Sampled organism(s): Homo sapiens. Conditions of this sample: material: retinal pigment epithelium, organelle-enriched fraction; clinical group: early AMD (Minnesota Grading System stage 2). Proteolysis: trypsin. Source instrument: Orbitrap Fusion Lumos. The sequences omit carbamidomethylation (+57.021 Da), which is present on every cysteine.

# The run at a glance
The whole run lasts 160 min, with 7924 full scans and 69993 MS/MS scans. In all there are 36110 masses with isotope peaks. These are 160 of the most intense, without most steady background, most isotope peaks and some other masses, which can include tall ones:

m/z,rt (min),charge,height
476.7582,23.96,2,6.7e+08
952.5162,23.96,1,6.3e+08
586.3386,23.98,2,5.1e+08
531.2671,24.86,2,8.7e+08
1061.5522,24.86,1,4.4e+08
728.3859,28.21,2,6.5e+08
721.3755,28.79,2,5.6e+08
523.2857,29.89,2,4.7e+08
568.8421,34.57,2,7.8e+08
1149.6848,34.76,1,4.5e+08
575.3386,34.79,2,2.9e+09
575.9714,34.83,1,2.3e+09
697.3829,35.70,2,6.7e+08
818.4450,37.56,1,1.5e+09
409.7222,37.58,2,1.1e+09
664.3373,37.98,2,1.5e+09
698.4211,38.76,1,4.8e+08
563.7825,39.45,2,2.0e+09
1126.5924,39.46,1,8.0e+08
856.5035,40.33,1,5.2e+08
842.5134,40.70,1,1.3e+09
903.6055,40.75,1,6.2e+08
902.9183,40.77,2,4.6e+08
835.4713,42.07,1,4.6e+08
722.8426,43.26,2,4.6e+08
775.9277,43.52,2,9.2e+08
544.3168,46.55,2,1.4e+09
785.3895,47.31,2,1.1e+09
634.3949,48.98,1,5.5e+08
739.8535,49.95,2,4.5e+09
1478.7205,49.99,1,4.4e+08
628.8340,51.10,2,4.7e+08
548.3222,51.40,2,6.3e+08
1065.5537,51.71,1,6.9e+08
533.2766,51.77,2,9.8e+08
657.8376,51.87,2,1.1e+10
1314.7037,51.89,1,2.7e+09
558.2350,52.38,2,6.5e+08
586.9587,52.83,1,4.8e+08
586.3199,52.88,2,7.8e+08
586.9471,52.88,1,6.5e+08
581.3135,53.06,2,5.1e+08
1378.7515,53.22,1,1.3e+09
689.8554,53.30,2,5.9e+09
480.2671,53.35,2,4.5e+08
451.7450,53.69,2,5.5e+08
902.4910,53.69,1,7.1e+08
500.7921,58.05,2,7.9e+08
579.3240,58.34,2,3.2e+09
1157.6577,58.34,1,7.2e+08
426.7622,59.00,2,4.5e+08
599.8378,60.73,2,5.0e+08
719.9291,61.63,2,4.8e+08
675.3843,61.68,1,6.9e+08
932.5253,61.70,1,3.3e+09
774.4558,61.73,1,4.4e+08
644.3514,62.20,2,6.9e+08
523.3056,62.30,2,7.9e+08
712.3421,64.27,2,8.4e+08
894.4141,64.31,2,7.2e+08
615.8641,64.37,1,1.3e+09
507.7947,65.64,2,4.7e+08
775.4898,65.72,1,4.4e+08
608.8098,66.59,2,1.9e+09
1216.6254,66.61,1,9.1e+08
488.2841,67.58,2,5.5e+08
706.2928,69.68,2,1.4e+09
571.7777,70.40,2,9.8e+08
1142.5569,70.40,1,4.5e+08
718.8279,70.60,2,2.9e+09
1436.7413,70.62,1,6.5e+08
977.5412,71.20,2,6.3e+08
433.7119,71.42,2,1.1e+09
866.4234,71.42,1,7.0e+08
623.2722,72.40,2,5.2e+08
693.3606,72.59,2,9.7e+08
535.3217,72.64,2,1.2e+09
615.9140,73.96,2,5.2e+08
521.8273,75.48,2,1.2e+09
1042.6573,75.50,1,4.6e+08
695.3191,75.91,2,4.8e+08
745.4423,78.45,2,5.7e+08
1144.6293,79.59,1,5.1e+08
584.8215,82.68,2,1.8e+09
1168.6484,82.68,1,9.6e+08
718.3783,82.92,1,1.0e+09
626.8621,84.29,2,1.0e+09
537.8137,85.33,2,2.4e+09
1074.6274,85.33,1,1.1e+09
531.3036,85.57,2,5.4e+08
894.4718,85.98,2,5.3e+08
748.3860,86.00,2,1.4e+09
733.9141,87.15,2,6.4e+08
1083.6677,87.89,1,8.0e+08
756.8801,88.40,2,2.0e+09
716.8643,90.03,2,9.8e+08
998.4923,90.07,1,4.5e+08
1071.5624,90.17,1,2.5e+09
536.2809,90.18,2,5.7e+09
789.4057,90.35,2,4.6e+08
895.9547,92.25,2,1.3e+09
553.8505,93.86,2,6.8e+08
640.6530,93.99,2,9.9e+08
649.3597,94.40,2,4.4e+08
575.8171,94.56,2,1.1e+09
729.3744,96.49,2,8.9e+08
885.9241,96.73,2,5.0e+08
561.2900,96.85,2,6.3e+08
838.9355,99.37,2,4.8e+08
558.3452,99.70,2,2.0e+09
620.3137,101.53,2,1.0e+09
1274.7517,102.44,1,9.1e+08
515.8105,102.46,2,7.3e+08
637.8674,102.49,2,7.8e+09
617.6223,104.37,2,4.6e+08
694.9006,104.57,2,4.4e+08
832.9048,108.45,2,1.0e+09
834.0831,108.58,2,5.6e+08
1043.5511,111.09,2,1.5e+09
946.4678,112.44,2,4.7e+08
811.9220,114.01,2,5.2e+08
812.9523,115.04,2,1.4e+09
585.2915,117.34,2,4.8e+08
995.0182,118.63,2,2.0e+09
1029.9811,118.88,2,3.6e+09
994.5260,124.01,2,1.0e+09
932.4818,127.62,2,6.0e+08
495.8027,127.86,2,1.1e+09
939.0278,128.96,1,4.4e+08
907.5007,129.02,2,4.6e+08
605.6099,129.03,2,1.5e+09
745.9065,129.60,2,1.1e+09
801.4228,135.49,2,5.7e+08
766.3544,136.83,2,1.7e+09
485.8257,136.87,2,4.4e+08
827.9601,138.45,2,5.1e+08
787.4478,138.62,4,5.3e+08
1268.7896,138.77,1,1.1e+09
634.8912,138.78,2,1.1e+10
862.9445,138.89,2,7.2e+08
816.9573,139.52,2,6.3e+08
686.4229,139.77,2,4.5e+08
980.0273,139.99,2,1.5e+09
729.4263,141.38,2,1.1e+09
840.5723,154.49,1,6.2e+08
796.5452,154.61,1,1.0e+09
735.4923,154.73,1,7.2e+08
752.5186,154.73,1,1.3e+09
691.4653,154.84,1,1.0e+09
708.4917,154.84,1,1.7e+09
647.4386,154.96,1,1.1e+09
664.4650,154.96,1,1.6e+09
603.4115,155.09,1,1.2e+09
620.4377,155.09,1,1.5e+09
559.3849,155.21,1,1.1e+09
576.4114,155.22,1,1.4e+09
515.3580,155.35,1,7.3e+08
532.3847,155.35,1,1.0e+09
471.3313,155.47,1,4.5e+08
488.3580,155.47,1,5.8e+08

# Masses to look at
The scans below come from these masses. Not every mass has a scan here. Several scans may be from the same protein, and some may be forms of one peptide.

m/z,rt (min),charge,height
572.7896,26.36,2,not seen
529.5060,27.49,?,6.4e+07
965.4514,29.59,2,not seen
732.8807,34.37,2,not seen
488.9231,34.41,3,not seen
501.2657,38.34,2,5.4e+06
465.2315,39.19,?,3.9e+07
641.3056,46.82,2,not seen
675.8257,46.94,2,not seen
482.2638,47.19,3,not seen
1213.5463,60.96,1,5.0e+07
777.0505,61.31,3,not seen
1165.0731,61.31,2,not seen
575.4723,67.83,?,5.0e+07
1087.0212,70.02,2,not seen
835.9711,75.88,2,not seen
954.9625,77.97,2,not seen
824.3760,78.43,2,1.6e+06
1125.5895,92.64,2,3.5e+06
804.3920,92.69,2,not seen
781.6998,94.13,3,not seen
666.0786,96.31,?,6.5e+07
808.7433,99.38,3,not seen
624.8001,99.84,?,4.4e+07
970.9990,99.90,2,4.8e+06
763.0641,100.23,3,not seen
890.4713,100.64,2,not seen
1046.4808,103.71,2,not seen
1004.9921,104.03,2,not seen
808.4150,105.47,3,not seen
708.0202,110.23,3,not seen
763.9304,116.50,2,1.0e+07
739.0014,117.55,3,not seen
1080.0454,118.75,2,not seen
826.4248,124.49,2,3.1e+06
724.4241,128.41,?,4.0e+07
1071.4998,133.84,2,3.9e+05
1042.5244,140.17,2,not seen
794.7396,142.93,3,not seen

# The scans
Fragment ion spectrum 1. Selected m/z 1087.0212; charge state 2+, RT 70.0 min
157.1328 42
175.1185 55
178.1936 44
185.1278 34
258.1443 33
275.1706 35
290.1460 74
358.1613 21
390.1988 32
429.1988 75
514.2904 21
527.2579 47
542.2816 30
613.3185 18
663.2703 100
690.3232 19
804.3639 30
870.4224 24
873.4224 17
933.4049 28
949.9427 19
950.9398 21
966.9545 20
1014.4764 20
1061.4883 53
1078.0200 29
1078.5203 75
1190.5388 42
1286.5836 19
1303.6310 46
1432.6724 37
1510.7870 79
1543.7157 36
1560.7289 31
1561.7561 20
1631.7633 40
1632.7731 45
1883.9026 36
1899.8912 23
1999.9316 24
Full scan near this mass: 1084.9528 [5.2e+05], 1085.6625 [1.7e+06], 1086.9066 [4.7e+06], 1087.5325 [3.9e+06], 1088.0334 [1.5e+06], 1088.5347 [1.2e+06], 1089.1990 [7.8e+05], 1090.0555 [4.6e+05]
Hits:
* ALEDLAQELEKENYHDQK	confident
Matched peaks: 275.17 [y2]; 390.20 [y3]; 527.26 [y4]; 690.32 [y5]; 804.36 [y6]; 933.40 [y7]; 1190.54 [y9]; 1303.63 [y10]; 1432.67 [y11]; 1560.73 [y12]; 1631.76 [y13]; 185.13 [b2]; 429.20 [b4]; 542.28 [b5]; 613.32 [b6]; 870.42 [b8]; 949.94 [b16++]; 258.14 [y2-NH3]; 1543.72 [y12-NH3]; 157.13 [a2]; 514.29 [a5]; 1078.02 [parent-H2O++]; 1078.52 [parent-NH3++]; 358.16 [internal-LED]; 1632.77 [y13 13C]

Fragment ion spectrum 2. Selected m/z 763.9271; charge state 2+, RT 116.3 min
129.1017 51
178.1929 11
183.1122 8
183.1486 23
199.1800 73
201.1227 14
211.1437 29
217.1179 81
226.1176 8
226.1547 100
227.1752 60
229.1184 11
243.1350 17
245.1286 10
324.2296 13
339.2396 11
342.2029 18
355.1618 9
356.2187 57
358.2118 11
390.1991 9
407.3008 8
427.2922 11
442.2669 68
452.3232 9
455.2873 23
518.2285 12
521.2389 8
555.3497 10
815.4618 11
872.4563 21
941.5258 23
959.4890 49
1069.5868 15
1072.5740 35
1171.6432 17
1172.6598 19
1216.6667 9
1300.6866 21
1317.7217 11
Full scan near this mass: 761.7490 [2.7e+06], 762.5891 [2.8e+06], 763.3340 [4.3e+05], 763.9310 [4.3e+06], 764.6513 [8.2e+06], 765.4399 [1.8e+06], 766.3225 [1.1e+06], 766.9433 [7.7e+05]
Hits:
* LLEVLSGEMLPKPT	confident
Matched peaks: 217.12 [y2]; 442.27 [y4]; 555.35 [y5]; 872.46 [y8]; 959.49 [y9]; 1072.57 [y10]; 1171.64 [y11]; 1300.69 [y12]; 227.18 [b2]; 356.22 [b3]; 455.29 [b4]; 199.18 [a2]; 427.29 [a4]; 183.11 [internal-LS-H2O]; 183.15 [internal-LP-CO]; 201.12 [internal-LS]; 211.14 [internal-LP]; 226.15 [internal-PK]; 229.12 [internal-EV]; 243.14 [internal-LE]; 339.24 [internal-LPK]; 342.20 [internal-LEV]

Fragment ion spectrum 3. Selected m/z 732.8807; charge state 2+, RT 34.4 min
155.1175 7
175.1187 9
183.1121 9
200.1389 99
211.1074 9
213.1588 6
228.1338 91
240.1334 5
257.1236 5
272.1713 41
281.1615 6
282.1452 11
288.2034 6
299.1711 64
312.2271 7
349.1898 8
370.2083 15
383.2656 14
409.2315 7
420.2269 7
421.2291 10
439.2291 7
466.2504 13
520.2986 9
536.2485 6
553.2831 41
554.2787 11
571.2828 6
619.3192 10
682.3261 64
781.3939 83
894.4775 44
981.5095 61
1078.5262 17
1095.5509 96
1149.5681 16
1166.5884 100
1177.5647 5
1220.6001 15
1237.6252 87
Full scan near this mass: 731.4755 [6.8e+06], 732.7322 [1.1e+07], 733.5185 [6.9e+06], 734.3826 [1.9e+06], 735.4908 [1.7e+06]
Hits:
* NLAANSLVESGHPR	confident
Matched peaks: 175.12 [y1]; 272.17 [y2]; 409.23 [y3]; 466.25 [y4]; 553.28 [y5]; 682.33 [y6]; 781.39 [y7]; 894.48 [y8]; 981.51 [y9]; 1095.55 [y10]; 1166.59 [y11]; 1237.63 [y12]; 619.32 [y12++]; 228.13 [b2]; 299.17 [b3]; 370.21 [b4]; 571.28 [b6]; 439.23 [y8-NH3++]; 1078.53 [y10-NH3]; 1149.57 [y11-NH3]; 1220.60 [y12-NH3]; 211.11 [b2-NH3]; 281.16 [b3-H2O]; 282.15 [b3-NH3]; 200.14 [a2]; 213.16 [internal-LV]; 257.12 [internal-AAN]

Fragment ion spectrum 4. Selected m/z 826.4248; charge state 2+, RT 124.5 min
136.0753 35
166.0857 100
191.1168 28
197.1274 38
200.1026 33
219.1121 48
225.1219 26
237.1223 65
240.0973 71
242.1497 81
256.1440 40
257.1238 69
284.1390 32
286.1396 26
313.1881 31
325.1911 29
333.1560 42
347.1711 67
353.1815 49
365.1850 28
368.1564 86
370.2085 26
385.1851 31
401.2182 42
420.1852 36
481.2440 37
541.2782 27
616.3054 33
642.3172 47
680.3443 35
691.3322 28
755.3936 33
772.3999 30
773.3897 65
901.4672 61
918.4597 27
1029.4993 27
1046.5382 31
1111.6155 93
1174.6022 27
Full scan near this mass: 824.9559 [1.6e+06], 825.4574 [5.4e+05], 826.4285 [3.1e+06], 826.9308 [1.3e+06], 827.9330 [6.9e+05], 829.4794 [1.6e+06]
Hits:
* FANSLTGVQQQLQAF	confident
Matched peaks: 166.09 [y1]; 237.12 [y2]; 365.19 [y3]; 219.11 [b2]; 333.16 [b3]; 420.19 [b4]; 691.33 [b7]; 918.46 [b9]; 1046.54 [b10]; 1174.60 [b11]; 347.17 [y3-H2O]; 616.31 [b6-H2O]; 772.40 [b8-H2O]; 773.39 [b8-NH3]; 1029.50 [b10-NH3]; 191.12 [a2]; 313.19 [internal-LQA]; 370.21 [internal-QQL]

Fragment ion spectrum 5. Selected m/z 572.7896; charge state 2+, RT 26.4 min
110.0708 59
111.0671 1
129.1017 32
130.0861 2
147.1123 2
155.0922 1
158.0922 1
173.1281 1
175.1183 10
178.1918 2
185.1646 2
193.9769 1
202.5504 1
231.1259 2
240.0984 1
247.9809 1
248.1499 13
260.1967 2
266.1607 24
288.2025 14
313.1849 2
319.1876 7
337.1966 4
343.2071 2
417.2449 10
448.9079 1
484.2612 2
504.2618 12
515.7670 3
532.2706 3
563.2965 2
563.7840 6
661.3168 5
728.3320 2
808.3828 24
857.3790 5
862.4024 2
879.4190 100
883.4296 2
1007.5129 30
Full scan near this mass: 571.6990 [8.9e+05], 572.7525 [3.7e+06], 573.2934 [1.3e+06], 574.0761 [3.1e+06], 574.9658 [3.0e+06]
Hits:
* HKAFEDELR	confident
Matched peaks: 175.12 [y1]; 288.20 [y2]; 417.24 [y3]; 532.27 [y4]; 661.32 [y5]; 808.38 [y6]; 879.42 [y7]; 1007.51 [y8]; 504.26 [y8++]; 266.16 [b2]; 337.20 [b3]; 484.26 [b4]; 728.33 [b6]; 857.38 [b7]; 158.09 [y1-NH3]; 862.40 [y7-NH3]; 248.15 [b2-H2O]; 319.19 [b3-H2O]; 563.78 [parent-H2O++]; 110.07 [Imm-H]

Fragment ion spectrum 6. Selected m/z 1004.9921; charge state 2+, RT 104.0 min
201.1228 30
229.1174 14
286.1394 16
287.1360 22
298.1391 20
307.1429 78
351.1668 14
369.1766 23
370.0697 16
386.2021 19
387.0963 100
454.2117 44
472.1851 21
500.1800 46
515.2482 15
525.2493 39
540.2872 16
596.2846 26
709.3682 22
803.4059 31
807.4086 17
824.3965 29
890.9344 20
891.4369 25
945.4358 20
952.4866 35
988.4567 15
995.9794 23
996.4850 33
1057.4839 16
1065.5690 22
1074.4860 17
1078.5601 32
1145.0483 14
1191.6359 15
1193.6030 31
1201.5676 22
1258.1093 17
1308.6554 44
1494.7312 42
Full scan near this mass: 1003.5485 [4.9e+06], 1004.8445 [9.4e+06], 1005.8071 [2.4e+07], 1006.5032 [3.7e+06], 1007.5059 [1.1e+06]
Hits:
* EVSAQWDQLKDLAAFCK	confident
Matched peaks: 307.14 [y2]; 454.21 [y3]; 525.25 [y4]; 596.28 [y5]; 709.37 [y6]; 824.40 [y7]; 952.49 [y8]; 1065.57 [y9]; 1308.66 [y11]; 1494.73 [y12]; 890.93 [y15++]; 229.12 [b2]; 515.25 [b5]; 1057.48 [b9]; 298.14 [b3-H2O]; 369.18 [b4-H2O]; 201.12 [a2]; 995.98 [parent-H2O++]; 996.49 [parent-NH3++]; 287.14 [internal-SAQ]; 386.20 [internal-VSAQ]; 891.44 [y15++ 13C]

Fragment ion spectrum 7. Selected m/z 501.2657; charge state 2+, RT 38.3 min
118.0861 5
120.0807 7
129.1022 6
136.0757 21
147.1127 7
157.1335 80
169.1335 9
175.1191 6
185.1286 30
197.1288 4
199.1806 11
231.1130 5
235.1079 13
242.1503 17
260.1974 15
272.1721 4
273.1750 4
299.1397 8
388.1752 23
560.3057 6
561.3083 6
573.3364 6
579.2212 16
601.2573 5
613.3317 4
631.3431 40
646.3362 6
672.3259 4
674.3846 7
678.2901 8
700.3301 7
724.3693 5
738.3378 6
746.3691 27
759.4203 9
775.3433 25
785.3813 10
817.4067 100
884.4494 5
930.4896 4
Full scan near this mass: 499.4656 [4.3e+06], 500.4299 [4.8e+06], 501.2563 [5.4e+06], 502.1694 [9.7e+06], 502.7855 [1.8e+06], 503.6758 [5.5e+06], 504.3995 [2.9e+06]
Hits:
* ALADEREVV	confident
Matched peaks: 118.09 [y1]; 631.34 [y5]; 746.37 [y6]; 817.41 [y7]; 930.49 [y8]; 185.13 [b2]; 785.38 [b7]; 884.45 [b8]; 613.33 [y5-H2O]; 157.13 [a2]

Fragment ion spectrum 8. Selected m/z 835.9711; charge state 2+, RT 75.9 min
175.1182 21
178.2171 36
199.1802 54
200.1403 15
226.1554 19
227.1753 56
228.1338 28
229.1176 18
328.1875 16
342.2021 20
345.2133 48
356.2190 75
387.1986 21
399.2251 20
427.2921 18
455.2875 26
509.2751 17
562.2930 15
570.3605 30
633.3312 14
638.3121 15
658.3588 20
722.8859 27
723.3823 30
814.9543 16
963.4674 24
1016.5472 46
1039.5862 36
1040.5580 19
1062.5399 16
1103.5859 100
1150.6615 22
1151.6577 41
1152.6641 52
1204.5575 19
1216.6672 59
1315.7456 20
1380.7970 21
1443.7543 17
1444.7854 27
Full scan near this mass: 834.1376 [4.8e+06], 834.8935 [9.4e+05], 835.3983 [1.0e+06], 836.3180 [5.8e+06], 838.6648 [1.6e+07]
Relative to scan 2, this peptide measures about 144.09 Da heavier. The peaks in common include that scan's b2, b3 and b4. Moved by the same mass: that scan's y8 to 1016.55 (y9 here), y9 to 1103.59 (y10 here), y10 to 1216.67 (y11 here), y11 to 1315.75 (y12 here), y12 to 1444.79 (y13 here).
Hits:
* LLEVLSGEM(ox)LPKPTK	confident
Matched peaks: 345.21 [y3]; 570.36 [y5]; 1016.55 [y9]; 1103.59 [y10]; 1216.67 [y11]; 1315.75 [y12]; 658.36 [y12++]; 1444.79 [y13]; 722.89 [y13++]; 227.18 [b2]; 356.22 [b3]; 455.29 [b4]; 328.19 [y3-NH3]; 1039.59 [y10-CH4SO]; 1152.66 [y11-CH4SO]; 199.18 [a2]; 427.29 [a4]; 226.16 [internal-PK]; 229.12 [internal-EV]; 342.20 [internal-LEV]; 723.38 [y13++ 13C]

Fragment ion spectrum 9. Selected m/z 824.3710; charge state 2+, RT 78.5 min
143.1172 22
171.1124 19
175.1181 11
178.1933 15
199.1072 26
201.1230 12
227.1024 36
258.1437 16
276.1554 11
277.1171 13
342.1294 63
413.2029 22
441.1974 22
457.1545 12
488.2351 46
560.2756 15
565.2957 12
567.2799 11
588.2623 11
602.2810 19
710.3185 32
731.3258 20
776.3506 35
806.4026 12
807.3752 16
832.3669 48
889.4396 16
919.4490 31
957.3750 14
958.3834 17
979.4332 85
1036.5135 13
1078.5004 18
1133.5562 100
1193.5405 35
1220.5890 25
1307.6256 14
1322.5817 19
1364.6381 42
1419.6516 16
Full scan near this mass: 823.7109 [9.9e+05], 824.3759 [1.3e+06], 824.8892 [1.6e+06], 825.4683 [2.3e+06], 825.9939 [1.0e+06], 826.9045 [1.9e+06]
Hits:
* LDPEDVFTENPDEK	confident
Matched peaks: 276.16 [y2]; 488.24 [y4]; 602.28 [y5]; 731.33 [y6]; 832.37 [y7]; 979.43 [y8]; 1078.50 [y9]; 1193.54 [y10]; 1322.58 [y11]; 1419.65 [y12]; 710.32 [y12++]; 258.14 [y2-H2O]; 588.26 [y10-H2O++]; 201.12 [a2]; 342.13 [internal-DPE]; 441.20 [internal-PEDV]; 457.15 [internal-DPED]

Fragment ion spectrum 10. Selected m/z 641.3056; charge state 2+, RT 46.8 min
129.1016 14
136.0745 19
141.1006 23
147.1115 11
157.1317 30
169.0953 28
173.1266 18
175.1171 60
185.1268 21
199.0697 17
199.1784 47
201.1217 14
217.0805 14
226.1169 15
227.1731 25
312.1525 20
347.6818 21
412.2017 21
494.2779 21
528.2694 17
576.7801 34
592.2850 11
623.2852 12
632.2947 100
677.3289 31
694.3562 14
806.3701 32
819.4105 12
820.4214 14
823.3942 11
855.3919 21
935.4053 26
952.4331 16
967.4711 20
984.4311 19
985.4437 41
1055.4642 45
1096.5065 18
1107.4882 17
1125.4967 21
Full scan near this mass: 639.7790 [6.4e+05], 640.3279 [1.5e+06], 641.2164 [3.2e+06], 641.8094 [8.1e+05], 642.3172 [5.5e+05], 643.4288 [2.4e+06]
Hits:
* ESLEEAEYRR	confident
Matched peaks: 175.12 [y1]; 494.28 [y3]; 694.36 [y5]; 347.68 [y5++]; 823.39 [y6]; 412.20 [y6++]; 952.43 [y7]; 576.78 [y9++]; 217.08 [b2]; 1107.49 [b9]; 677.33 [y5-NH3]; 806.37 [y6-NH3]; 935.41 [y7-NH3]; 199.07 [b2-H2O]; 312.15 [b3-H2O]; 632.29 [parent-H2O++]; 173.13 [internal-SL-CO]; 201.12 [internal-SL]; 136.07 [Imm-Y]

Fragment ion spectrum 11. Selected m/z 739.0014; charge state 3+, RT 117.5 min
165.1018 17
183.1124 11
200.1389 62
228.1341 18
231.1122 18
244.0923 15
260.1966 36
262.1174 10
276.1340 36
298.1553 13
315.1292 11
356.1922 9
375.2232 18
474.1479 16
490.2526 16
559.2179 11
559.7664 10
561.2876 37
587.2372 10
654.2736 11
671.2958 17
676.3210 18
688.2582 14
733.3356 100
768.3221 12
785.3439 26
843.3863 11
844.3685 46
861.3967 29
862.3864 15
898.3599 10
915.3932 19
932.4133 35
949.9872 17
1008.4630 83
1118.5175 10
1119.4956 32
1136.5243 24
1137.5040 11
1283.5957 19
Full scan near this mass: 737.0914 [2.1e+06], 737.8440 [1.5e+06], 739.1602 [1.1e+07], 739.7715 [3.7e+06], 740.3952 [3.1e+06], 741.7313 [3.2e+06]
Hits:
* NLQDAENFFQFQGDADDLK	confident
Matched peaks: 260.20 [y2]; 375.22 [y3]; 490.25 [y4]; 561.29 [y5]; 676.32 [y6]; 733.34 [y7]; 861.40 [y8]; 1008.46 [y9]; 1136.52 [y10]; 1283.60 [y11]; 228.13 [b2]; 356.19 [b3]; 671.30 [b6]; 785.34 [b7]; 932.41 [b8]; 843.39 [y8-H2O]; 844.37 [y8-NH3]; 1118.52 [y10-H2O]; 1119.50 [y10-NH3]; 559.77 [y10-H2O++]; 654.27 [b6-NH3]; 768.32 [b7-NH3]; 915.39 [b8-NH3]; 200.14 [a2]; 244.09 [internal-QD]; 262.12 [internal-NF]; 276.13 [internal-FQ]; 315.13 [internal-QDA]

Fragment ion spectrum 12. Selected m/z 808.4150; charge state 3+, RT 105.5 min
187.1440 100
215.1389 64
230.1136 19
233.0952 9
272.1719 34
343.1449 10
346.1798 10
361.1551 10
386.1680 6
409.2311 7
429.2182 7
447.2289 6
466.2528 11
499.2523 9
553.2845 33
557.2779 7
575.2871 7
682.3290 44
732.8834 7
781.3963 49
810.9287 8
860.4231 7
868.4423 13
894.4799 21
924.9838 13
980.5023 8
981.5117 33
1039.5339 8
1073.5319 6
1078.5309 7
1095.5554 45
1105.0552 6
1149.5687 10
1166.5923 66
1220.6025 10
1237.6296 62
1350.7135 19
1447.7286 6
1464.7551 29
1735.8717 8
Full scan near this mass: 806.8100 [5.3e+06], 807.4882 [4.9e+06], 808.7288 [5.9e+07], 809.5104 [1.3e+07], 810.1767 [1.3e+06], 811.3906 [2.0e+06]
Compared with scan 3, this peptide measures about 958.48 Da heavier. Shared peaks include scan 3's y5, y6, y7, y8, y9, y10, y11 and y12.
Hits:
* TLMTQIDGVNLAANSLVESGHPR	confident
Matched peaks: 272.17 [y2]; 409.23 [y3]; 466.25 [y4]; 553.28 [y5]; 682.33 [y6]; 781.40 [y7]; 894.48 [y8]; 981.51 [y9]; 1095.56 [y10]; 1166.59 [y11]; 1237.63 [y12]; 1350.71 [y13]; 1464.76 [y14]; 732.88 [y14++]; 810.93 [y16++]; 1735.87 [y17]; 868.44 [y17++]; 924.98 [y18++]; 1039.53 [y20++]; 1105.06 [y21++]; 215.14 [b2]; 346.18 [b3]; 447.23 [b4]; 575.29 [b5]; 860.42 [b8]; 1073.53 [b10]; 1078.53 [y10-NH3]; 1149.57 [y11-NH3]; 1220.60 [y12-NH3]; 1447.73 [y14-NH3]; 980.50 [y19-NH3++]; 429.22 [b4-H2O]; 557.28 [b5-H2O]; 187.14 [a2]; 230.11 [internal-TQ]; 233.10 [internal-MT]; 343.14 [internal-MTQ-H2O]; 361.16 [internal-MTQ]; 386.17 [internal-DGVN]

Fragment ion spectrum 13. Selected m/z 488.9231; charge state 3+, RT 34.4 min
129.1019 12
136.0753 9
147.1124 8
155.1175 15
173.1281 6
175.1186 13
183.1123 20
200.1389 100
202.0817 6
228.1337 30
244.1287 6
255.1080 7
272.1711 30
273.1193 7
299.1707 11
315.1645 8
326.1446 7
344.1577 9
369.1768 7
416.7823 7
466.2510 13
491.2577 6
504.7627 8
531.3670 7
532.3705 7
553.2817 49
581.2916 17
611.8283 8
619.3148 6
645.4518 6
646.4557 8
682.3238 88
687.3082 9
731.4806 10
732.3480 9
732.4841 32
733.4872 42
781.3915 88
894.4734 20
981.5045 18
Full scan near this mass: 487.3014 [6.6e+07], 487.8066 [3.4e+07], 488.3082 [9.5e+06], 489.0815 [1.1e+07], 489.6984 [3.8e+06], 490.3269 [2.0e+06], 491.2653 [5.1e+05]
The same neutral mass as scan 3, at another charge and at about the same time. Shared peaks include scan 3's y2, y4, y5, y6, y7, y8, y9 and y12++.
Hits:
* NLAANSLVESGHPR	confident
Matched peaks: 175.12 [y1]; 272.17 [y2]; 466.25 [y4]; 553.28 [y5]; 682.32 [y6]; 781.39 [y7]; 894.47 [y8]; 981.50 [y9]; 491.26 [y9++]; 619.31 [y12++]; 228.13 [b2]; 299.17 [b3]; 200.14 [a2]; 202.08 [internal-NS]; 255.11 [internal-ANS-H2O]; 273.12 [internal-ANS]; 315.16 [internal-NSL]; 344.16 [internal-AANS]

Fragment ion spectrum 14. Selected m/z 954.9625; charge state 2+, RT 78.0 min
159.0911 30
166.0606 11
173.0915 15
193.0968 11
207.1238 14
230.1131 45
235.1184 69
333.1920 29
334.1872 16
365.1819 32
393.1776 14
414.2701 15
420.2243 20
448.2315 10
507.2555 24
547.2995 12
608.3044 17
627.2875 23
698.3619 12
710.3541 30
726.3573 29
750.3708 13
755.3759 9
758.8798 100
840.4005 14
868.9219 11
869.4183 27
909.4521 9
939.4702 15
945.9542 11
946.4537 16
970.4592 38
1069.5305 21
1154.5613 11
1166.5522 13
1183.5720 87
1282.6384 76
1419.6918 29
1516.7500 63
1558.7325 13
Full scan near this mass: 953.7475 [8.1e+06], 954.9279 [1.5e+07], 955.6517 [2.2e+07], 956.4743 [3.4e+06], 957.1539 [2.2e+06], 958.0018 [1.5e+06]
Hits:
* TAGYPHVNVTNFTSSWK	confident
Matched peaks: 333.19 [y2]; 420.22 [y3]; 507.26 [y4]; 608.30 [y5]; 755.38 [y6]; 869.42 [y7]; 970.46 [y8]; 1069.53 [y9]; 1183.57 [y10]; 1282.64 [y11]; 1419.69 [y12]; 710.35 [y12++]; 1516.75 [y13]; 758.88 [y13++]; 868.92 [y15++]; 173.09 [b2]; 230.11 [b3]; 393.18 [b4]; 627.29 [b6]; 726.36 [b7]; 840.40 [b8]; 939.47 [b9]; 1154.56 [b11]; 1166.55 [y10-NH3]; 750.37 [y13-NH3++]; 1558.73 [b15-H2O]; 365.18 [a4]; 698.36 [a7]; 945.95 [parent-H2O++]; 946.45 [parent-NH3++]; 207.12 [internal-PH-CO]; 235.12 [internal-PH]; 334.19 [internal-PHV]; 448.23 [internal-PHVN]; 547.30 [internal-PHVNV]; 159.09 [Imm-W]

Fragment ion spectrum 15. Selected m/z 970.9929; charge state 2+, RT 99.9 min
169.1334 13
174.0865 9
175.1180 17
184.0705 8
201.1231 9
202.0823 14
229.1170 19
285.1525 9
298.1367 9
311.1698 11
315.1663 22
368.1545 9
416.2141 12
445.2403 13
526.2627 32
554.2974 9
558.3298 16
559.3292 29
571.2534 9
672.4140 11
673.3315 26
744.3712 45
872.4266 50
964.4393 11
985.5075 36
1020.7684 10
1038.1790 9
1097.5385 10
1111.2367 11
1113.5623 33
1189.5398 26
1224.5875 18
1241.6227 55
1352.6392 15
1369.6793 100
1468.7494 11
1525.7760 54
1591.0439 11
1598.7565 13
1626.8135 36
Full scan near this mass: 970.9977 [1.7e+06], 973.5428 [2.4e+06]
Hits:
* NSLTGVQQQLQAFSTYR	confident
Matched peaks: 175.12 [y1]; 526.26 [y4]; 673.33 [y5]; 744.37 [y6]; 872.43 [y7]; 985.51 [y8]; 1113.56 [y9]; 1241.62 [y10]; 1369.68 [y11]; 1468.75 [y12]; 1525.78 [y13]; 1626.81 [y14]; 202.08 [b2]; 315.17 [b3]; 416.21 [b4]; 1224.59 [y10-NH3]; 1352.64 [y11-NH3]; 184.07 [b2-H2O]; 298.14 [b3-NH3]; 554.30 [b6-H2O]; 174.09 [a2]; 201.12 [internal-SL]

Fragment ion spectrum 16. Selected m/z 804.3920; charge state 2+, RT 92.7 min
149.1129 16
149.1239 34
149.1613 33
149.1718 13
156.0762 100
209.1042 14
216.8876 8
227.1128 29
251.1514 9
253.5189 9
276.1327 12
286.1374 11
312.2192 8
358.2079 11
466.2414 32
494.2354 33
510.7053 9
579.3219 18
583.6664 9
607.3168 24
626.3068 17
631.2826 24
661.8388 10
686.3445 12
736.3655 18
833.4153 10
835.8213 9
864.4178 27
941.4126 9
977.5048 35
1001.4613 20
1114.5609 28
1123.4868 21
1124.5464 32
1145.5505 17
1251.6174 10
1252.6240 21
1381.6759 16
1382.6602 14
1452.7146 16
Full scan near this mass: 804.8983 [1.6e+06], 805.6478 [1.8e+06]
Hits:
* GLDAHLEQIFQEAH	confident
Matched peaks: 156.08 [y1]; 227.11 [y2]; 631.28 [y5]; 1001.46 [y8]; 1114.56 [y9]; 1251.62 [y10]; 626.31 [y10++]; 661.84 [y11++]; 286.14 [b3]; 494.24 [b5]; 607.32 [b6]; 736.37 [b7]; 864.42 [b8]; 977.50 [b9]; 1252.62 [b11]; 1381.68 [b12]; 1452.71 [b13]; 209.10 [y2-H2O]; 466.24 [a5]; 579.32 [a6]; 251.15 [internal-HL]; 276.13 [internal-FQ]

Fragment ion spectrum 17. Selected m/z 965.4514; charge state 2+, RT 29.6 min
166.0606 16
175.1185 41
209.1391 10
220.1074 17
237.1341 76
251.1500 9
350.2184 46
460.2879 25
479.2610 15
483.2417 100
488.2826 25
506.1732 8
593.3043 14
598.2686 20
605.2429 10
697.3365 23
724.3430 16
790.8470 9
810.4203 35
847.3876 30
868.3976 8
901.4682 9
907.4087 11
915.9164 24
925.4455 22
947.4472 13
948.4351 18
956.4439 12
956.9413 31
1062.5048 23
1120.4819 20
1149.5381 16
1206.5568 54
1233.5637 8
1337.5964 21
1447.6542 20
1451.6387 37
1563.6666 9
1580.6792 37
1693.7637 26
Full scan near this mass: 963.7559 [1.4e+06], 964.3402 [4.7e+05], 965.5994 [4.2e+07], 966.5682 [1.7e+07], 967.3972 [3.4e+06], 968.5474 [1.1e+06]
Hits:
* VHLENMGSHDIVDGNHR	confident
Matched peaks: 175.12 [y1]; 483.24 [y4]; 598.27 [y5]; 697.34 [y6]; 810.42 [y7]; 925.45 [y8]; 1062.50 [y9]; 1149.54 [y10]; 1206.56 [y11]; 1337.60 [y12]; 1451.64 [y13]; 1580.68 [y14]; 790.85 [y14++]; 1693.76 [y15]; 847.39 [y15++]; 915.92 [y16++]; 237.13 [b2]; 350.22 [b3]; 479.26 [b4]; 593.30 [b5]; 724.34 [b6]; 868.40 [b8]; 1120.48 [b10]; 1233.56 [b11]; 1447.65 [b13]; 1563.67 [y14-NH3]; 907.41 [y16-NH3++]; 209.14 [a2]; 956.44 [parent-H2O++]; 956.94 [parent-NH3++]; 251.15 [internal-HL]

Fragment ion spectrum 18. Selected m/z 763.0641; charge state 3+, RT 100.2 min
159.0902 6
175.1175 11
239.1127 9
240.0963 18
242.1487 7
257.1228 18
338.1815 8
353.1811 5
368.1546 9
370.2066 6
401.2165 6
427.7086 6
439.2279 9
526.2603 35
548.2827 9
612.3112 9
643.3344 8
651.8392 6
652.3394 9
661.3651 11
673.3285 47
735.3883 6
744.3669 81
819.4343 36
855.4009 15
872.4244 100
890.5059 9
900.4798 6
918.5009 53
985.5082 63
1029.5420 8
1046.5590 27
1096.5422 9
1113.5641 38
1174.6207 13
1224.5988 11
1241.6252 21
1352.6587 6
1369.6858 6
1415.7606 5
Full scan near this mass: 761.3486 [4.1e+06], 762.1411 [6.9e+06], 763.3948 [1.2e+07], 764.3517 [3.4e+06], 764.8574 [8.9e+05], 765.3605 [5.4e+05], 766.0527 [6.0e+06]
Against scan 15, this peptide measures about 346.20 Da heavier. The peaks in common include scan 15's y4, y5, y6, y7, y8, y9, y10 and y11. Moved by the same mass: scan 15's b2 to 548.28 (b5 here), b3 to 661.37 (b6 here).
Hits:
* KFANSLTGVQQQLQAFSTYR	confident
Matched peaks: 175.12 [y1]; 338.18 [y2]; 439.23 [y3]; 526.26 [y4]; 673.33 [y5]; 744.37 [y6]; 872.42 [y7]; 985.51 [y8]; 1113.56 [y9]; 1241.63 [y10]; 1369.69 [y11]; 548.28 [b5]; 661.37 [b6]; 819.43 [b8]; 918.50 [b9]; 1046.56 [b10]; 1174.62 [b11]; 651.84 [b12++]; 1415.76 [b13]; 855.40 [y7-NH3]; 427.71 [y7-H2O++]; 1096.54 [y9-NH3]; 1224.60 [y10-NH3]; 612.31 [y10-H2O++]; 1352.66 [y11-NH3]; 401.22 [b8-H2O++]; 1029.54 [b10-NH3]; 643.33 [b12-NH3++]; 890.51 [a9]; 242.15 [internal-QL]; 257.12 [internal-QQ]; 370.21 [internal-QQL]; 652.34 [b12++ 13C]

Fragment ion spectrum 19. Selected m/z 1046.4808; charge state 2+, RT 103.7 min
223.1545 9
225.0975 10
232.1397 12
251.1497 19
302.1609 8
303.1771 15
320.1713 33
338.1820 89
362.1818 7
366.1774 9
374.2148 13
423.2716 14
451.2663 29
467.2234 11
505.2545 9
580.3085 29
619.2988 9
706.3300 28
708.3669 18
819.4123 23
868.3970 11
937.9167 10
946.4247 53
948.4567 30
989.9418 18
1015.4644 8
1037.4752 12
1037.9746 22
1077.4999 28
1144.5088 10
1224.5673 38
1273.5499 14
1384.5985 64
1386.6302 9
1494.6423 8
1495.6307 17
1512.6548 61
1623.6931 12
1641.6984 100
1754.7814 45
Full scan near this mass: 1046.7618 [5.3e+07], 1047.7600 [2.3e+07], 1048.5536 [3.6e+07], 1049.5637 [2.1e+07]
Hits:
* ISHLEQCFEELSNMAAGR	confident
Matched peaks: 232.14 [y2]; 303.18 [y3]; 374.21 [y4]; 505.25 [y5]; 619.30 [y6]; 706.33 [y7]; 819.41 [y8]; 948.46 [y9]; 1077.50 [y10]; 1224.57 [y11]; 1384.60 [y12]; 1512.65 [y13]; 1641.70 [y14]; 1754.78 [y15]; 946.42 [y16++]; 989.94 [y17++]; 338.18 [b3]; 451.27 [b4]; 580.31 [b5]; 708.37 [b6]; 868.40 [b7]; 1015.46 [b8]; 1144.51 [b9]; 1273.55 [b10]; 1386.63 [b11]; 1494.64 [y13-H2O]; 1495.63 [y13-NH3]; 1623.69 [y14-H2O]; 937.92 [y16-NH3++]; 320.17 [b3-H2O]; 423.27 [a4]; 1037.48 [parent-H2O++]; 1037.97 [parent-NH3++]; 223.15 [internal-HL-CO]; 225.10 [internal-SH]; 251.15 [internal-HL]; 467.22 [internal-SHLE]

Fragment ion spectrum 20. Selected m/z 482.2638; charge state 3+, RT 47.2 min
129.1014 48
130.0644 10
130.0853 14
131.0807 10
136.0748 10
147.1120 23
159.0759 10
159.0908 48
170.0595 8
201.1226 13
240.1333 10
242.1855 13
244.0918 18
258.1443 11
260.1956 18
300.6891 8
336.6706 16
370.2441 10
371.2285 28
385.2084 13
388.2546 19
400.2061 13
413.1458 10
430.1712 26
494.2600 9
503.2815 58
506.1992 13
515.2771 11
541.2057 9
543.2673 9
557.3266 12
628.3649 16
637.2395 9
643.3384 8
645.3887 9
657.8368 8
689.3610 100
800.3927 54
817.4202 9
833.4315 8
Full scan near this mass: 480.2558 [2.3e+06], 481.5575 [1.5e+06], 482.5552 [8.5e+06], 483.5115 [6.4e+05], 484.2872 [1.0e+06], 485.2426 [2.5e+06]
Hits:
* IKEVSAQWDQLK	confident
Matched peaks: 147.11 [y1]; 260.20 [y2]; 388.25 [y3]; 503.28 [y4]; 689.36 [y5]; 817.42 [y6]; 242.19 [b2]; 371.23 [b3]; 557.33 [b5]; 628.36 [b6]; 129.10 [y1-H2O]; 130.09 [y1-NH3]; 370.24 [y3-H2O]; 336.67 [y5-NH3++]; 800.39 [y6-NH3]; 400.21 [y6-H2O++]; 657.84 [y11-NH3++]; 131.08 [internal-SA-CO]; 159.08 [internal-SA]; 240.13 [internal-KE-H2O]; 244.09 [internal-DQ]; 258.14 [internal-KE]; 430.17 [internal-QWD]; 159.09 [Imm-W]

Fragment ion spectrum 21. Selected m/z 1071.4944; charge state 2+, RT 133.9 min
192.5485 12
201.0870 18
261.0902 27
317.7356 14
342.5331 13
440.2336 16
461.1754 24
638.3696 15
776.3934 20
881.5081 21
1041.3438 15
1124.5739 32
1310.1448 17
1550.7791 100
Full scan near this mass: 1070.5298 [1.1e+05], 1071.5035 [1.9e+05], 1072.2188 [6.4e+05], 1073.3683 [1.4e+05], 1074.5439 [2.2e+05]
Hits:
* AEMEMPDTLEDLEVVQHR	probable
Matched peaks: 440.23 [y3]; 638.37 [y5]; 1124.57 [y9]; 1550.78 [y13]; 201.09 [b2]; 461.18 [b4]; 261.09 [internal-EM]

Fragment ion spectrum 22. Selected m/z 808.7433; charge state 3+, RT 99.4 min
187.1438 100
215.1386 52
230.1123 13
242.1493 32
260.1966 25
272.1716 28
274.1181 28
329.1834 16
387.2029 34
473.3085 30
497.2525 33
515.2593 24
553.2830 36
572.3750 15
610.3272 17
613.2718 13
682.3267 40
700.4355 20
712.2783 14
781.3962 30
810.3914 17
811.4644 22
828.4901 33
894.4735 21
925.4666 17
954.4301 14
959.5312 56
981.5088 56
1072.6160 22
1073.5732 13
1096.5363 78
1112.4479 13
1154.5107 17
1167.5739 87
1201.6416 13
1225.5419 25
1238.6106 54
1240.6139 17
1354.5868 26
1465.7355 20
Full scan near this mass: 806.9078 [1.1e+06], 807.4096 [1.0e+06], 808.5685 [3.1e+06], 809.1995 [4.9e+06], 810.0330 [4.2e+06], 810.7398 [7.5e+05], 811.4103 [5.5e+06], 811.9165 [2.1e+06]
Relative to scan 12, this peptide measures about 0.98 Da heavier. The peaks in common include scan 12's b2, y2, y5, y6, y7, y8 and y9. Moved by the same mass, divided by the ion's charge: that scan's y10 to 1096.54, y11 to 1167.57, y12 to 1238.61, y14 to 1465.74, y18++ to 925.47.
Hits:
* TLMTQIDGVNLAAN(deam)SLVESGHPR	confident
Matched peaks: 272.17 [y2]; 553.28 [y5]; 682.33 [y6]; 781.40 [y7]; 894.47 [y8]; 981.51 [y9]; 1096.54 [y10]; 1167.57 [y11]; 1238.61 [y12]; 1465.74 [y14]; 925.47 [y18++]; 215.14 [b2]; 1240.61 [b12-NH3]; 187.14 [a2]; 230.11 [internal-TQ]; 242.15 [internal-QI]

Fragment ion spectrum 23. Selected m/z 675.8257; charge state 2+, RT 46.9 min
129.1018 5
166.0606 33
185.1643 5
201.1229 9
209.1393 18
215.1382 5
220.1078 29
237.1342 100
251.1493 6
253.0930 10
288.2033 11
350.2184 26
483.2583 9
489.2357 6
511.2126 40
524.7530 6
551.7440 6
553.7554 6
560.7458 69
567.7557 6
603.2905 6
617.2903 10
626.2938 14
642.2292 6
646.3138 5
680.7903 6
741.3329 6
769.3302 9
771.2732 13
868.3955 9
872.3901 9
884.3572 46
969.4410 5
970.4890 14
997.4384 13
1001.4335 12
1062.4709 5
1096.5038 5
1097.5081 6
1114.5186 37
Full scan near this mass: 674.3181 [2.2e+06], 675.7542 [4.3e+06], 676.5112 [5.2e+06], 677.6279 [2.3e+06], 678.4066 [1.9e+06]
Against scan 17, this peptide measures about 579.25 Da lighter. Shared peaks include that scan's b2, b3 and b8. Shifted by that mass, divided by the ion's charge: that scan's y9 to 483.26 (y4 here), y13 to 872.39 (y8 here), y14 to 1001.43 (y9 here), y15 to 1114.52 (y10 here), y16++ to 626.29 (y11++ here).
Hits:
* VHLENMGSHDIV	confident
Matched peaks: 483.26 [y4]; 872.39 [y8]; 1001.43 [y9]; 1114.52 [y10]; 626.29 [y11++]; 237.13 [b2]; 350.22 [b3]; 868.40 [b8]; 560.75 [b10++]; 617.29 [b11++]; 1096.50 [y10-H2O]; 551.74 [b10-H2O++]; 209.14 [a2]; 251.15 [internal-HL]; 253.09 [internal-HD]; 1097.51 [y10-H2O 13C]

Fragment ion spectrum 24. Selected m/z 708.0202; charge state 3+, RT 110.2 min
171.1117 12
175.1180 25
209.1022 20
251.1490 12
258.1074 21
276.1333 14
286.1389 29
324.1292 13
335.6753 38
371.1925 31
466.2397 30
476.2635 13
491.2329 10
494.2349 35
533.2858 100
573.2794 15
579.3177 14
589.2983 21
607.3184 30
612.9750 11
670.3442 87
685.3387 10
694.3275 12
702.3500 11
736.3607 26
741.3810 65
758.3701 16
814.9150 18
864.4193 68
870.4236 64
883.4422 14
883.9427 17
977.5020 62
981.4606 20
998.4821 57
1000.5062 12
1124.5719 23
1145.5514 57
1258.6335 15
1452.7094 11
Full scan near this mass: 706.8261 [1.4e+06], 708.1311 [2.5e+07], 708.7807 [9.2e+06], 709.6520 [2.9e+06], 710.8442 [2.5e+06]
Against scan 16, the neutral mass is about 514.27 Da heavier. The peaks in common include scan 16's b3, b5, b6, b7, b8, b9 and b13. Moved by the same mass, divided by the ion's charge: scan 16's y1 to 670.34 (y6 here), y2 to 741.38 (y7 here), y5 to 1145.55 (y10 here), y10++ to 883.44 (y15++ here).
Hits:
* GLDAHLEQIFQEAHGMVAR	confident
Matched peaks: 175.12 [y1]; 476.26 [y4]; 533.29 [y5]; 670.34 [y6]; 335.68 [y6++]; 741.38 [y7]; 371.19 [y7++]; 870.42 [y8]; 998.48 [y9]; 1145.55 [y10]; 573.28 [y10++]; 1258.63 [y11]; 758.37 [y13++]; 814.92 [y14++]; 883.44 [y15++]; 612.98 [y16+++]; 171.11 [b2]; 286.14 [b3]; 494.23 [b5]; 607.32 [b6]; 736.36 [b7]; 864.42 [b8]; 977.50 [b9]; 1124.57 [b10]; 1452.71 [b13]; 981.46 [y9-NH3]; 491.23 [y9-NH3++]; 685.34 [y12-NH3++]; 466.24 [a5]; 702.35 [parent-NH3+++]; 209.10 [internal-AH]; 251.15 [internal-HL]; 258.11 [internal-EQ]; 276.13 [internal-FQ]; 324.13 [internal-DAH]; 883.94 [y15++ 13C]

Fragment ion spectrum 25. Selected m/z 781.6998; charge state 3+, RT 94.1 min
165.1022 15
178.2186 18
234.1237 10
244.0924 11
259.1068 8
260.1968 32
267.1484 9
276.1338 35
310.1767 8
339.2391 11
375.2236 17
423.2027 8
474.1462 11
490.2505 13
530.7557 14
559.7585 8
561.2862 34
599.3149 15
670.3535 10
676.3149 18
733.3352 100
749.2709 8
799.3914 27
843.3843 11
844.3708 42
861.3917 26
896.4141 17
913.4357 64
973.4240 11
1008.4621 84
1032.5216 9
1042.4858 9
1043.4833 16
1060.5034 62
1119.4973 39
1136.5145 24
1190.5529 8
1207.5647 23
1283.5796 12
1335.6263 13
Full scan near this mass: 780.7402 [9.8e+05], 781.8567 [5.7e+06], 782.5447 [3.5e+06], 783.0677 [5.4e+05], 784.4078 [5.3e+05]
Compared with scan 11, the neutral mass is about 128.10 Da heavier. Shared peaks include scan 11's y4, y5, y6, y7, y8, y9, y10 and y11. Moved by the same mass: scan 11's b6 to 799.39 (b7 here), b7 to 913.44 (b8 here), b8 to 1060.50 (b9 here).
Hits:
* KNLQDAENFFQFQGDADDLK	confident
Matched peaks: 260.20 [y2]; 375.22 [y3]; 490.25 [y4]; 561.29 [y5]; 676.31 [y6]; 733.34 [y7]; 861.39 [y8]; 1008.46 [y9]; 1136.51 [y10]; 1283.58 [y11]; 599.31 [b5]; 670.35 [b6]; 799.39 [b7]; 913.44 [b8]; 1060.50 [b9]; 530.76 [b9++]; 1207.56 [b10]; 1335.63 [b11]; 843.38 [y8-H2O]; 844.37 [y8-NH3]; 1119.50 [y10-NH3]; 559.76 [y10-H2O++]; 896.41 [b8-NH3]; 1042.49 [b9-H2O]; 1043.48 [b9-NH3]; 1190.55 [b10-NH3]; 244.09 [internal-QD]; 276.13 [internal-FQ]; 423.20 [internal-FFQ]

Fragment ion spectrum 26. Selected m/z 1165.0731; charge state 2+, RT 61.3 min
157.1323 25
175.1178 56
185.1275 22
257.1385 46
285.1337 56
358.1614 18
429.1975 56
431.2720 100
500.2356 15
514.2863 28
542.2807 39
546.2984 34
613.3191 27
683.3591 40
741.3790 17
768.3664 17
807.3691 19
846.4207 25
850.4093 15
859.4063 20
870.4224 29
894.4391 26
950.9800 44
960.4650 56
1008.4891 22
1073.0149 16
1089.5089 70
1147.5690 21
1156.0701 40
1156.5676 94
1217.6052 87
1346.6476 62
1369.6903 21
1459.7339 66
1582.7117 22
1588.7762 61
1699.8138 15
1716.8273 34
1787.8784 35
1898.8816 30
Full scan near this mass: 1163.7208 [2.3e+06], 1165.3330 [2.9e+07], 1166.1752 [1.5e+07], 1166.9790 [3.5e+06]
Relative to scan 1, the neutral mass is about 156.10 Da heavier. Recurring here: that scan's b2, b4, b5, b6 and b8. Shifted by that mass: that scan's y2 to 431.27 (y3 here), y3 to 546.30 (y4 here), y4 to 683.36 (y5 here), y5 to 846.42 (y6 here), y6 to 960.47 (y7 here).
Hits:
* ALEDLAQELEKENYHDQKR	confident
Matched peaks: 175.12 [y1]; 431.27 [y3]; 546.30 [y4]; 683.36 [y5]; 846.42 [y6]; 960.47 [y7]; 1089.51 [y8]; 1217.61 [y9]; 1346.65 [y10]; 1459.73 [y11]; 1588.78 [y12]; 1716.83 [y13]; 1787.88 [y14]; 894.44 [y14++]; 950.98 [y15++]; 1008.49 [y16++]; 1073.01 [y17++]; 185.13 [b2]; 429.20 [b4]; 542.28 [b5]; 613.32 [b6]; 741.38 [b7]; 870.42 [b8]; 1369.69 [b12]; 1898.88 [b16]; 1699.81 [y13-NH3]; 850.41 [y13-NH3++]; 157.13 [a2]; 514.29 [a5]; 1156.07 [parent-H2O++]; 1156.57 [parent-NH3++]; 358.16 [internal-LED]; 500.24 [internal-QELE]

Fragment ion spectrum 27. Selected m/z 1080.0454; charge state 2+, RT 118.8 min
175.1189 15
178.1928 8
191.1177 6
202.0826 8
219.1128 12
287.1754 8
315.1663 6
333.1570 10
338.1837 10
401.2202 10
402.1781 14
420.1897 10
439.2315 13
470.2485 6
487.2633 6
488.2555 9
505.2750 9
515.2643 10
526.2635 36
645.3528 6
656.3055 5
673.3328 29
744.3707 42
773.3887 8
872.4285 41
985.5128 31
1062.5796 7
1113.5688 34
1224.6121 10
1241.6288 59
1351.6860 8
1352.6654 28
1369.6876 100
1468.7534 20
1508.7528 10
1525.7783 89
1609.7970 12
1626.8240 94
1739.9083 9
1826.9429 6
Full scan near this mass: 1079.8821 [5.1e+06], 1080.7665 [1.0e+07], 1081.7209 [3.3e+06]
Relative to scan 18, the neutral mass is about 128.09 Da lighter. The peaks in common include that scan's y4, y5, y6, y7, y8, y9, y10 and y11. Moved by the same mass: scan 18's b5 to 420.19 (b4 here).
Hits:
* FANSLTGVQQQLQAFSTYR	confident
Matched peaks: 175.12 [y1]; 338.18 [y2]; 439.23 [y3]; 526.26 [y4]; 673.33 [y5]; 744.37 [y6]; 872.43 [y7]; 985.51 [y8]; 1113.57 [y9]; 1241.63 [y10]; 1369.69 [y11]; 1468.75 [y12]; 1525.78 [y13]; 1626.82 [y14]; 1739.91 [y15]; 1826.94 [y16]; 219.11 [b2]; 333.16 [b3]; 420.19 [b4]; 656.31 [y5-NH3]; 1224.61 [y10-NH3]; 1351.69 [y11-H2O]; 1352.67 [y11-NH3]; 1508.75 [y13-NH3]; 1609.80 [y14-NH3]; 402.18 [b4-H2O]; 515.26 [b5-H2O]; 773.39 [b8-NH3]; 191.12 [a2]; 202.08 [internal-NS]; 315.17 [internal-NSL]

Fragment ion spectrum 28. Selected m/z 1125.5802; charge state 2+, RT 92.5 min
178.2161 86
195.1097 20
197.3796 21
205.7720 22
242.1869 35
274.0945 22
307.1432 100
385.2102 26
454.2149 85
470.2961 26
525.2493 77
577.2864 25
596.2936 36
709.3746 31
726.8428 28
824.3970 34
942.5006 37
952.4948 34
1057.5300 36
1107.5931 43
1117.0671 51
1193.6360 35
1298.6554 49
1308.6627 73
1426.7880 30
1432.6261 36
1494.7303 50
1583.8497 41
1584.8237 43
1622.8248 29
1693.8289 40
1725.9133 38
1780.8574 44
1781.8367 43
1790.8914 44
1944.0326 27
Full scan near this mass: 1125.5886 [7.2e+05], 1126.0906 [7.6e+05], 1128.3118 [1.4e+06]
Relative to scan 6, this peptide measures about 241.18 Da heavier. The peaks in common include that scan's y3, y4, y5, y6, y7, y8, y11 and y12. Shifted by that mass: scan 6's b2 to 470.30 (b4 here), b9 to 1298.66 (b11 here).
Hits:
* IKEVSAQWDQLKDLAAFCK	confident
Matched peaks: 307.14 [y2]; 454.21 [y3]; 525.25 [y4]; 596.29 [y5]; 709.37 [y6]; 824.40 [y7]; 952.49 [y8]; 1193.64 [y10]; 1308.66 [y11]; 1494.73 [y12]; 1622.82 [y13]; 1693.83 [y14]; 1780.86 [y15]; 242.19 [b2]; 470.30 [b4]; 942.50 [b8]; 1057.53 [b9]; 1298.66 [b11]; 1426.79 [b12]; 1725.91 [b15]; 1944.03 [b17]; 1117.07 [parent-NH3++]

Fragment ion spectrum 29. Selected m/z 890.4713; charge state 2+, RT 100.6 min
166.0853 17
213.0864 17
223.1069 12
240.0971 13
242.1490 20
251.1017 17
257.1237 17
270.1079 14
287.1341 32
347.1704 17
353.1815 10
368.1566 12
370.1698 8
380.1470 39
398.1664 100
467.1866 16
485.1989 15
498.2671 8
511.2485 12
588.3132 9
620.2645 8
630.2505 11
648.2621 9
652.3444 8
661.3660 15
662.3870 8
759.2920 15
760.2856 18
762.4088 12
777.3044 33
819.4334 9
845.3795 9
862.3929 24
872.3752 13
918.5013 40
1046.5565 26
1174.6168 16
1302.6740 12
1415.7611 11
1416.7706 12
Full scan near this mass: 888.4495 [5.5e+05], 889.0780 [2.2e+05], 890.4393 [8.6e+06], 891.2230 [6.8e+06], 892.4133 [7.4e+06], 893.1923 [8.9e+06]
Against scan 4, this peptide measures about 128.09 Da heavier. Recurring here: scan 4's y1. Shifted by that mass: that scan's b7 to 819.43 (b8 here), b9 to 1046.56 (b10 here), b10 to 1174.62 (b11 here), b11 to 1302.67 (b12 here).
Hits:
* KFANSLTGVQQQLQAF	confident
Matched peaks: 166.09 [y1]; 661.37 [b6]; 762.41 [b7]; 819.43 [b8]; 918.50 [b9]; 1046.56 [b10]; 1174.62 [b11]; 1302.67 [b12]; 1415.76 [b13]; 347.17 [y3-H2O]; 498.27 [internal-QQQL]; 1416.77 [b13 13C]

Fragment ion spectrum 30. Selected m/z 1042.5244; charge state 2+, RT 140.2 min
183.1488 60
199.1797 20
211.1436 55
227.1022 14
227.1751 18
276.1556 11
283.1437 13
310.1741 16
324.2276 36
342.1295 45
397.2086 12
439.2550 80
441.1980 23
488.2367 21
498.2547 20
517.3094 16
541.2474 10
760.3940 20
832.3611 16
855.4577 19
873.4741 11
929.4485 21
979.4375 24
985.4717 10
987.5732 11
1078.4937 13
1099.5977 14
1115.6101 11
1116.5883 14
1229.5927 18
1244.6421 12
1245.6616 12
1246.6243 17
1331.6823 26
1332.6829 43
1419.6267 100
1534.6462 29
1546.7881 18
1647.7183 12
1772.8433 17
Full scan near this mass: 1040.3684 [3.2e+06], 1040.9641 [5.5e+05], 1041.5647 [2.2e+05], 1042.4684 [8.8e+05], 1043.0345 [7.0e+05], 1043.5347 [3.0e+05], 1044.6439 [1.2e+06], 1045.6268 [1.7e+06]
Compared with scan 9, this peptide measures about 436.31 Da heavier. Shared peaks include scan 9's y2, y4, y7, y8, y9 and y12.
Hits:
* IIPLLDPEDVFTENPDEK	confident
Matched peaks: 276.16 [y2]; 488.24 [y4]; 832.36 [y7]; 979.44 [y8]; 1078.49 [y9]; 1419.63 [y12]; 1534.65 [y13]; 1647.72 [y14]; 929.45 [y16++]; 227.18 [b2]; 324.23 [b3]; 199.18 [a2]; 342.13 [internal-DPE]; 439.26 [internal-PLLD]; 441.20 [internal-PEDV]

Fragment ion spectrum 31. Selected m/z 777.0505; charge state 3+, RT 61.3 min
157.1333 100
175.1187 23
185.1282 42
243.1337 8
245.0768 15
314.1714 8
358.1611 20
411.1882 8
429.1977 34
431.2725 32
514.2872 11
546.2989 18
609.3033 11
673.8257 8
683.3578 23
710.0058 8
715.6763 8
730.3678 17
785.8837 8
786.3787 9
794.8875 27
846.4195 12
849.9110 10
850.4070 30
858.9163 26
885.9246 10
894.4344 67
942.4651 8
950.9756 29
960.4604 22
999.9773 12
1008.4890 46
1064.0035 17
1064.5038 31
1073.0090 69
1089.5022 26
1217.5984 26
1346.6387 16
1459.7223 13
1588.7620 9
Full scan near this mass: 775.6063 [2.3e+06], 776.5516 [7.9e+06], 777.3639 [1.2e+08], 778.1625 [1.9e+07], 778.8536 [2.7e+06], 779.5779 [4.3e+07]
Same neutral mass as scan 26, in a different charge state and at about the same time. Recurring here: scan 26's y9, y10, y11, y12, y14++, y15++, y16++ and y17++.
Hits:
* ALEDLAQELEKENYHDQKR	confident
Matched peaks: 175.12 [y1]; 431.27 [y3]; 546.30 [y4]; 683.36 [y5]; 846.42 [y6]; 960.46 [y7]; 1089.50 [y8]; 1217.60 [y9]; 609.30 [y9++]; 1346.64 [y10]; 673.83 [y10++]; 1459.72 [y11]; 730.37 [y11++]; 1588.76 [y12]; 794.89 [y12++]; 858.92 [y13++]; 894.43 [y14++]; 950.98 [y15++]; 1008.49 [y16++]; 1073.01 [y17++]; 715.68 [y17+++]; 185.13 [b2]; 314.17 [b3]; 429.20 [b4]; 785.88 [y12-H2O++]; 786.38 [y12-NH3++]; 849.91 [y13-H2O++]; 850.41 [y13-NH3++]; 885.92 [y14-NH3++]; 999.98 [y16-NH3++]; 1064.00 [y17-H2O++]; 1064.50 [y17-NH3++]; 411.19 [b4-H2O]; 157.13 [a2]; 243.13 [internal-LE]; 245.08 [internal-ED]; 358.16 [internal-LED]

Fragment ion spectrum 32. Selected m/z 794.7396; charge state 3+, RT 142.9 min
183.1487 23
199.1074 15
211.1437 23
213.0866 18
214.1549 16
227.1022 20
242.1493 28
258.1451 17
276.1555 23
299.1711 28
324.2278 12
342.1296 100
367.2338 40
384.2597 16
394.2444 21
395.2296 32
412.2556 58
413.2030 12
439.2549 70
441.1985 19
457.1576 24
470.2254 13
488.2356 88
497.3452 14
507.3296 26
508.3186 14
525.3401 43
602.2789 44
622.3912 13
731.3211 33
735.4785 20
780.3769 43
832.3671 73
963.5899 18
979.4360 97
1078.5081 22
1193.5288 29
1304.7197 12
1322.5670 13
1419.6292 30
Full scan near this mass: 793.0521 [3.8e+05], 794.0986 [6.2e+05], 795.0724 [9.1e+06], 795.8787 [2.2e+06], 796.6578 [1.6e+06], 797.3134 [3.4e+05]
Compared with scan 30, this peptide measures about 298.16 Da heavier. Recurring here: that scan's y2, y4, y7, y8, y9 and y12. Moved by the same mass: that scan's b2 to 525.34 (b5 here), b3 to 622.39 (b6 here).
Hits:
* QLGIIPLLDPEDVFTENPDEK	confident
Matched peaks: 276.16 [y2]; 488.24 [y4]; 602.28 [y5]; 731.32 [y6]; 832.37 [y7]; 979.44 [y8]; 1078.51 [y9]; 1193.53 [y10]; 1322.57 [y11]; 1419.63 [y12]; 242.15 [b2]; 299.17 [b3]; 412.26 [b4]; 525.34 [b5]; 622.39 [b6]; 735.48 [b7]; 963.59 [b9]; 1304.72 [b12]; 258.15 [y2-H2O]; 470.23 [y4-H2O]; 394.24 [b4-H2O]; 395.23 [b4-NH3]; 507.33 [b5-H2O]; 508.32 [b5-NH3]; 214.15 [a2]; 384.26 [a4]; 497.35 [a5]; 183.15 [internal-IP-CO]; 199.11 [internal-PE-CO]; 211.14 [internal-IP]; 213.09 [internal-DP]; 227.10 [internal-PE]; 324.23 [internal-IIP]; 342.13 [internal-DPE]; 439.25 [internal-PLLD]; 441.20 [internal-PEDV]; 457.16 [internal-DPED]

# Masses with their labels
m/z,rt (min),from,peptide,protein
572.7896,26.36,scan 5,HKAFEDELR,SPTB
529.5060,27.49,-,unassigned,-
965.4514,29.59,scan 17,VHLENMGSHDIVDGNHR,SPTB (or a close relative)
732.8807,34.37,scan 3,NLAANSLVESGHPR,SPTB
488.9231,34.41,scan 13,NLAANSLVESGHPR,SPTB
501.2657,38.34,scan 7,ALADEREVV,SPTB
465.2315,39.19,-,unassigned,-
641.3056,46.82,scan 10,ESLEEAEYRR,SPTB
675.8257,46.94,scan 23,VHLENMGSHDIV,SPTB (or a close relative)
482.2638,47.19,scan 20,IKEVSAQWDQLK,SPTB
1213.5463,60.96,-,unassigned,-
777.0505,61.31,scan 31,ALEDLAQELEKENYHDQKR,SPTB
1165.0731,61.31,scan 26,ALEDLAQELEKENYHDQKR,SPTB
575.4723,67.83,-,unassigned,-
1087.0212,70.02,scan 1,ALEDLAQELEKENYHDQK,SPTB
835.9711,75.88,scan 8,LLEVLSGEM(ox)LPKPTK,SPTB
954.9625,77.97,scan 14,TAGYPHVNVTNFTSSWK,SPTB
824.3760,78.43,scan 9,LDPEDVFTENPDEK,SPTB
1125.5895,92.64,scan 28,IKEVSAQWDQLKDLAAFCK,SPTB
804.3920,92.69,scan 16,GLDAHLEQIFQEAH,SPTB
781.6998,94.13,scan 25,KNLQDAENFFQFQGDADDLK,SPTB
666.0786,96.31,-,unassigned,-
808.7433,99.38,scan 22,TLMTQIDGVNLAAN(deam)SLVESGHPR,SPTB
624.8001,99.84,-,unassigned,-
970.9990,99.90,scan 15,NSLTGVQQQLQAFSTYR,SPTB
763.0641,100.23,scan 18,KFANSLTGVQQQLQAFSTYR,SPTB
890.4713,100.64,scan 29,KFANSLTGVQQQLQAF,SPTB
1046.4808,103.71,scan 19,ISHLEQCFEELSNMAAGR,SPTB
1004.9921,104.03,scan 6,EVSAQWDQLKDLAAFCK,SPTB
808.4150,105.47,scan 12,TLMTQIDGVNLAANSLVESGHPR,SPTB
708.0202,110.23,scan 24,GLDAHLEQIFQEAHGMVAR,SPTB
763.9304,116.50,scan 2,LLEVLSGEMLPKPT,SPTB
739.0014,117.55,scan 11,NLQDAENFFQFQGDADDLK,SPTB
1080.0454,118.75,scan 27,FANSLTGVQQQLQAFSTYR,SPTB
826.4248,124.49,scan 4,FANSLTGVQQQLQAF,SPTB
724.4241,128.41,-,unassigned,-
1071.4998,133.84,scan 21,AEMEMPDTLEDLEVVQHR,SPTB
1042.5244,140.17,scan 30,IIPLLDPEDVFTENPDEK,SPTB
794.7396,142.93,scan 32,QLGIIPLLDPEDVFTENPDEK,SPTB

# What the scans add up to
- Scans 1, 2, 3, 4, 5, 6, 7, 8, 9, 10, 11, 12, 13, 14, 15, 16, 17, 18, 19, 20, 21, 22, 23, 24, 25, 26, 27, 28, 29, 30, 31 and 32: 29 peptides of Spectrin beta chain, erythrocytic (SPTB, P11277). These scans cover residues 47-55, 91-105, 128-144, 187-203, 244-264, 329-348, 397-406, 480-498, 612-629, 679-706, 718-756, 872-889 and 899-921 of its 2137 residues. 2 of the peptides could also come from a close relative.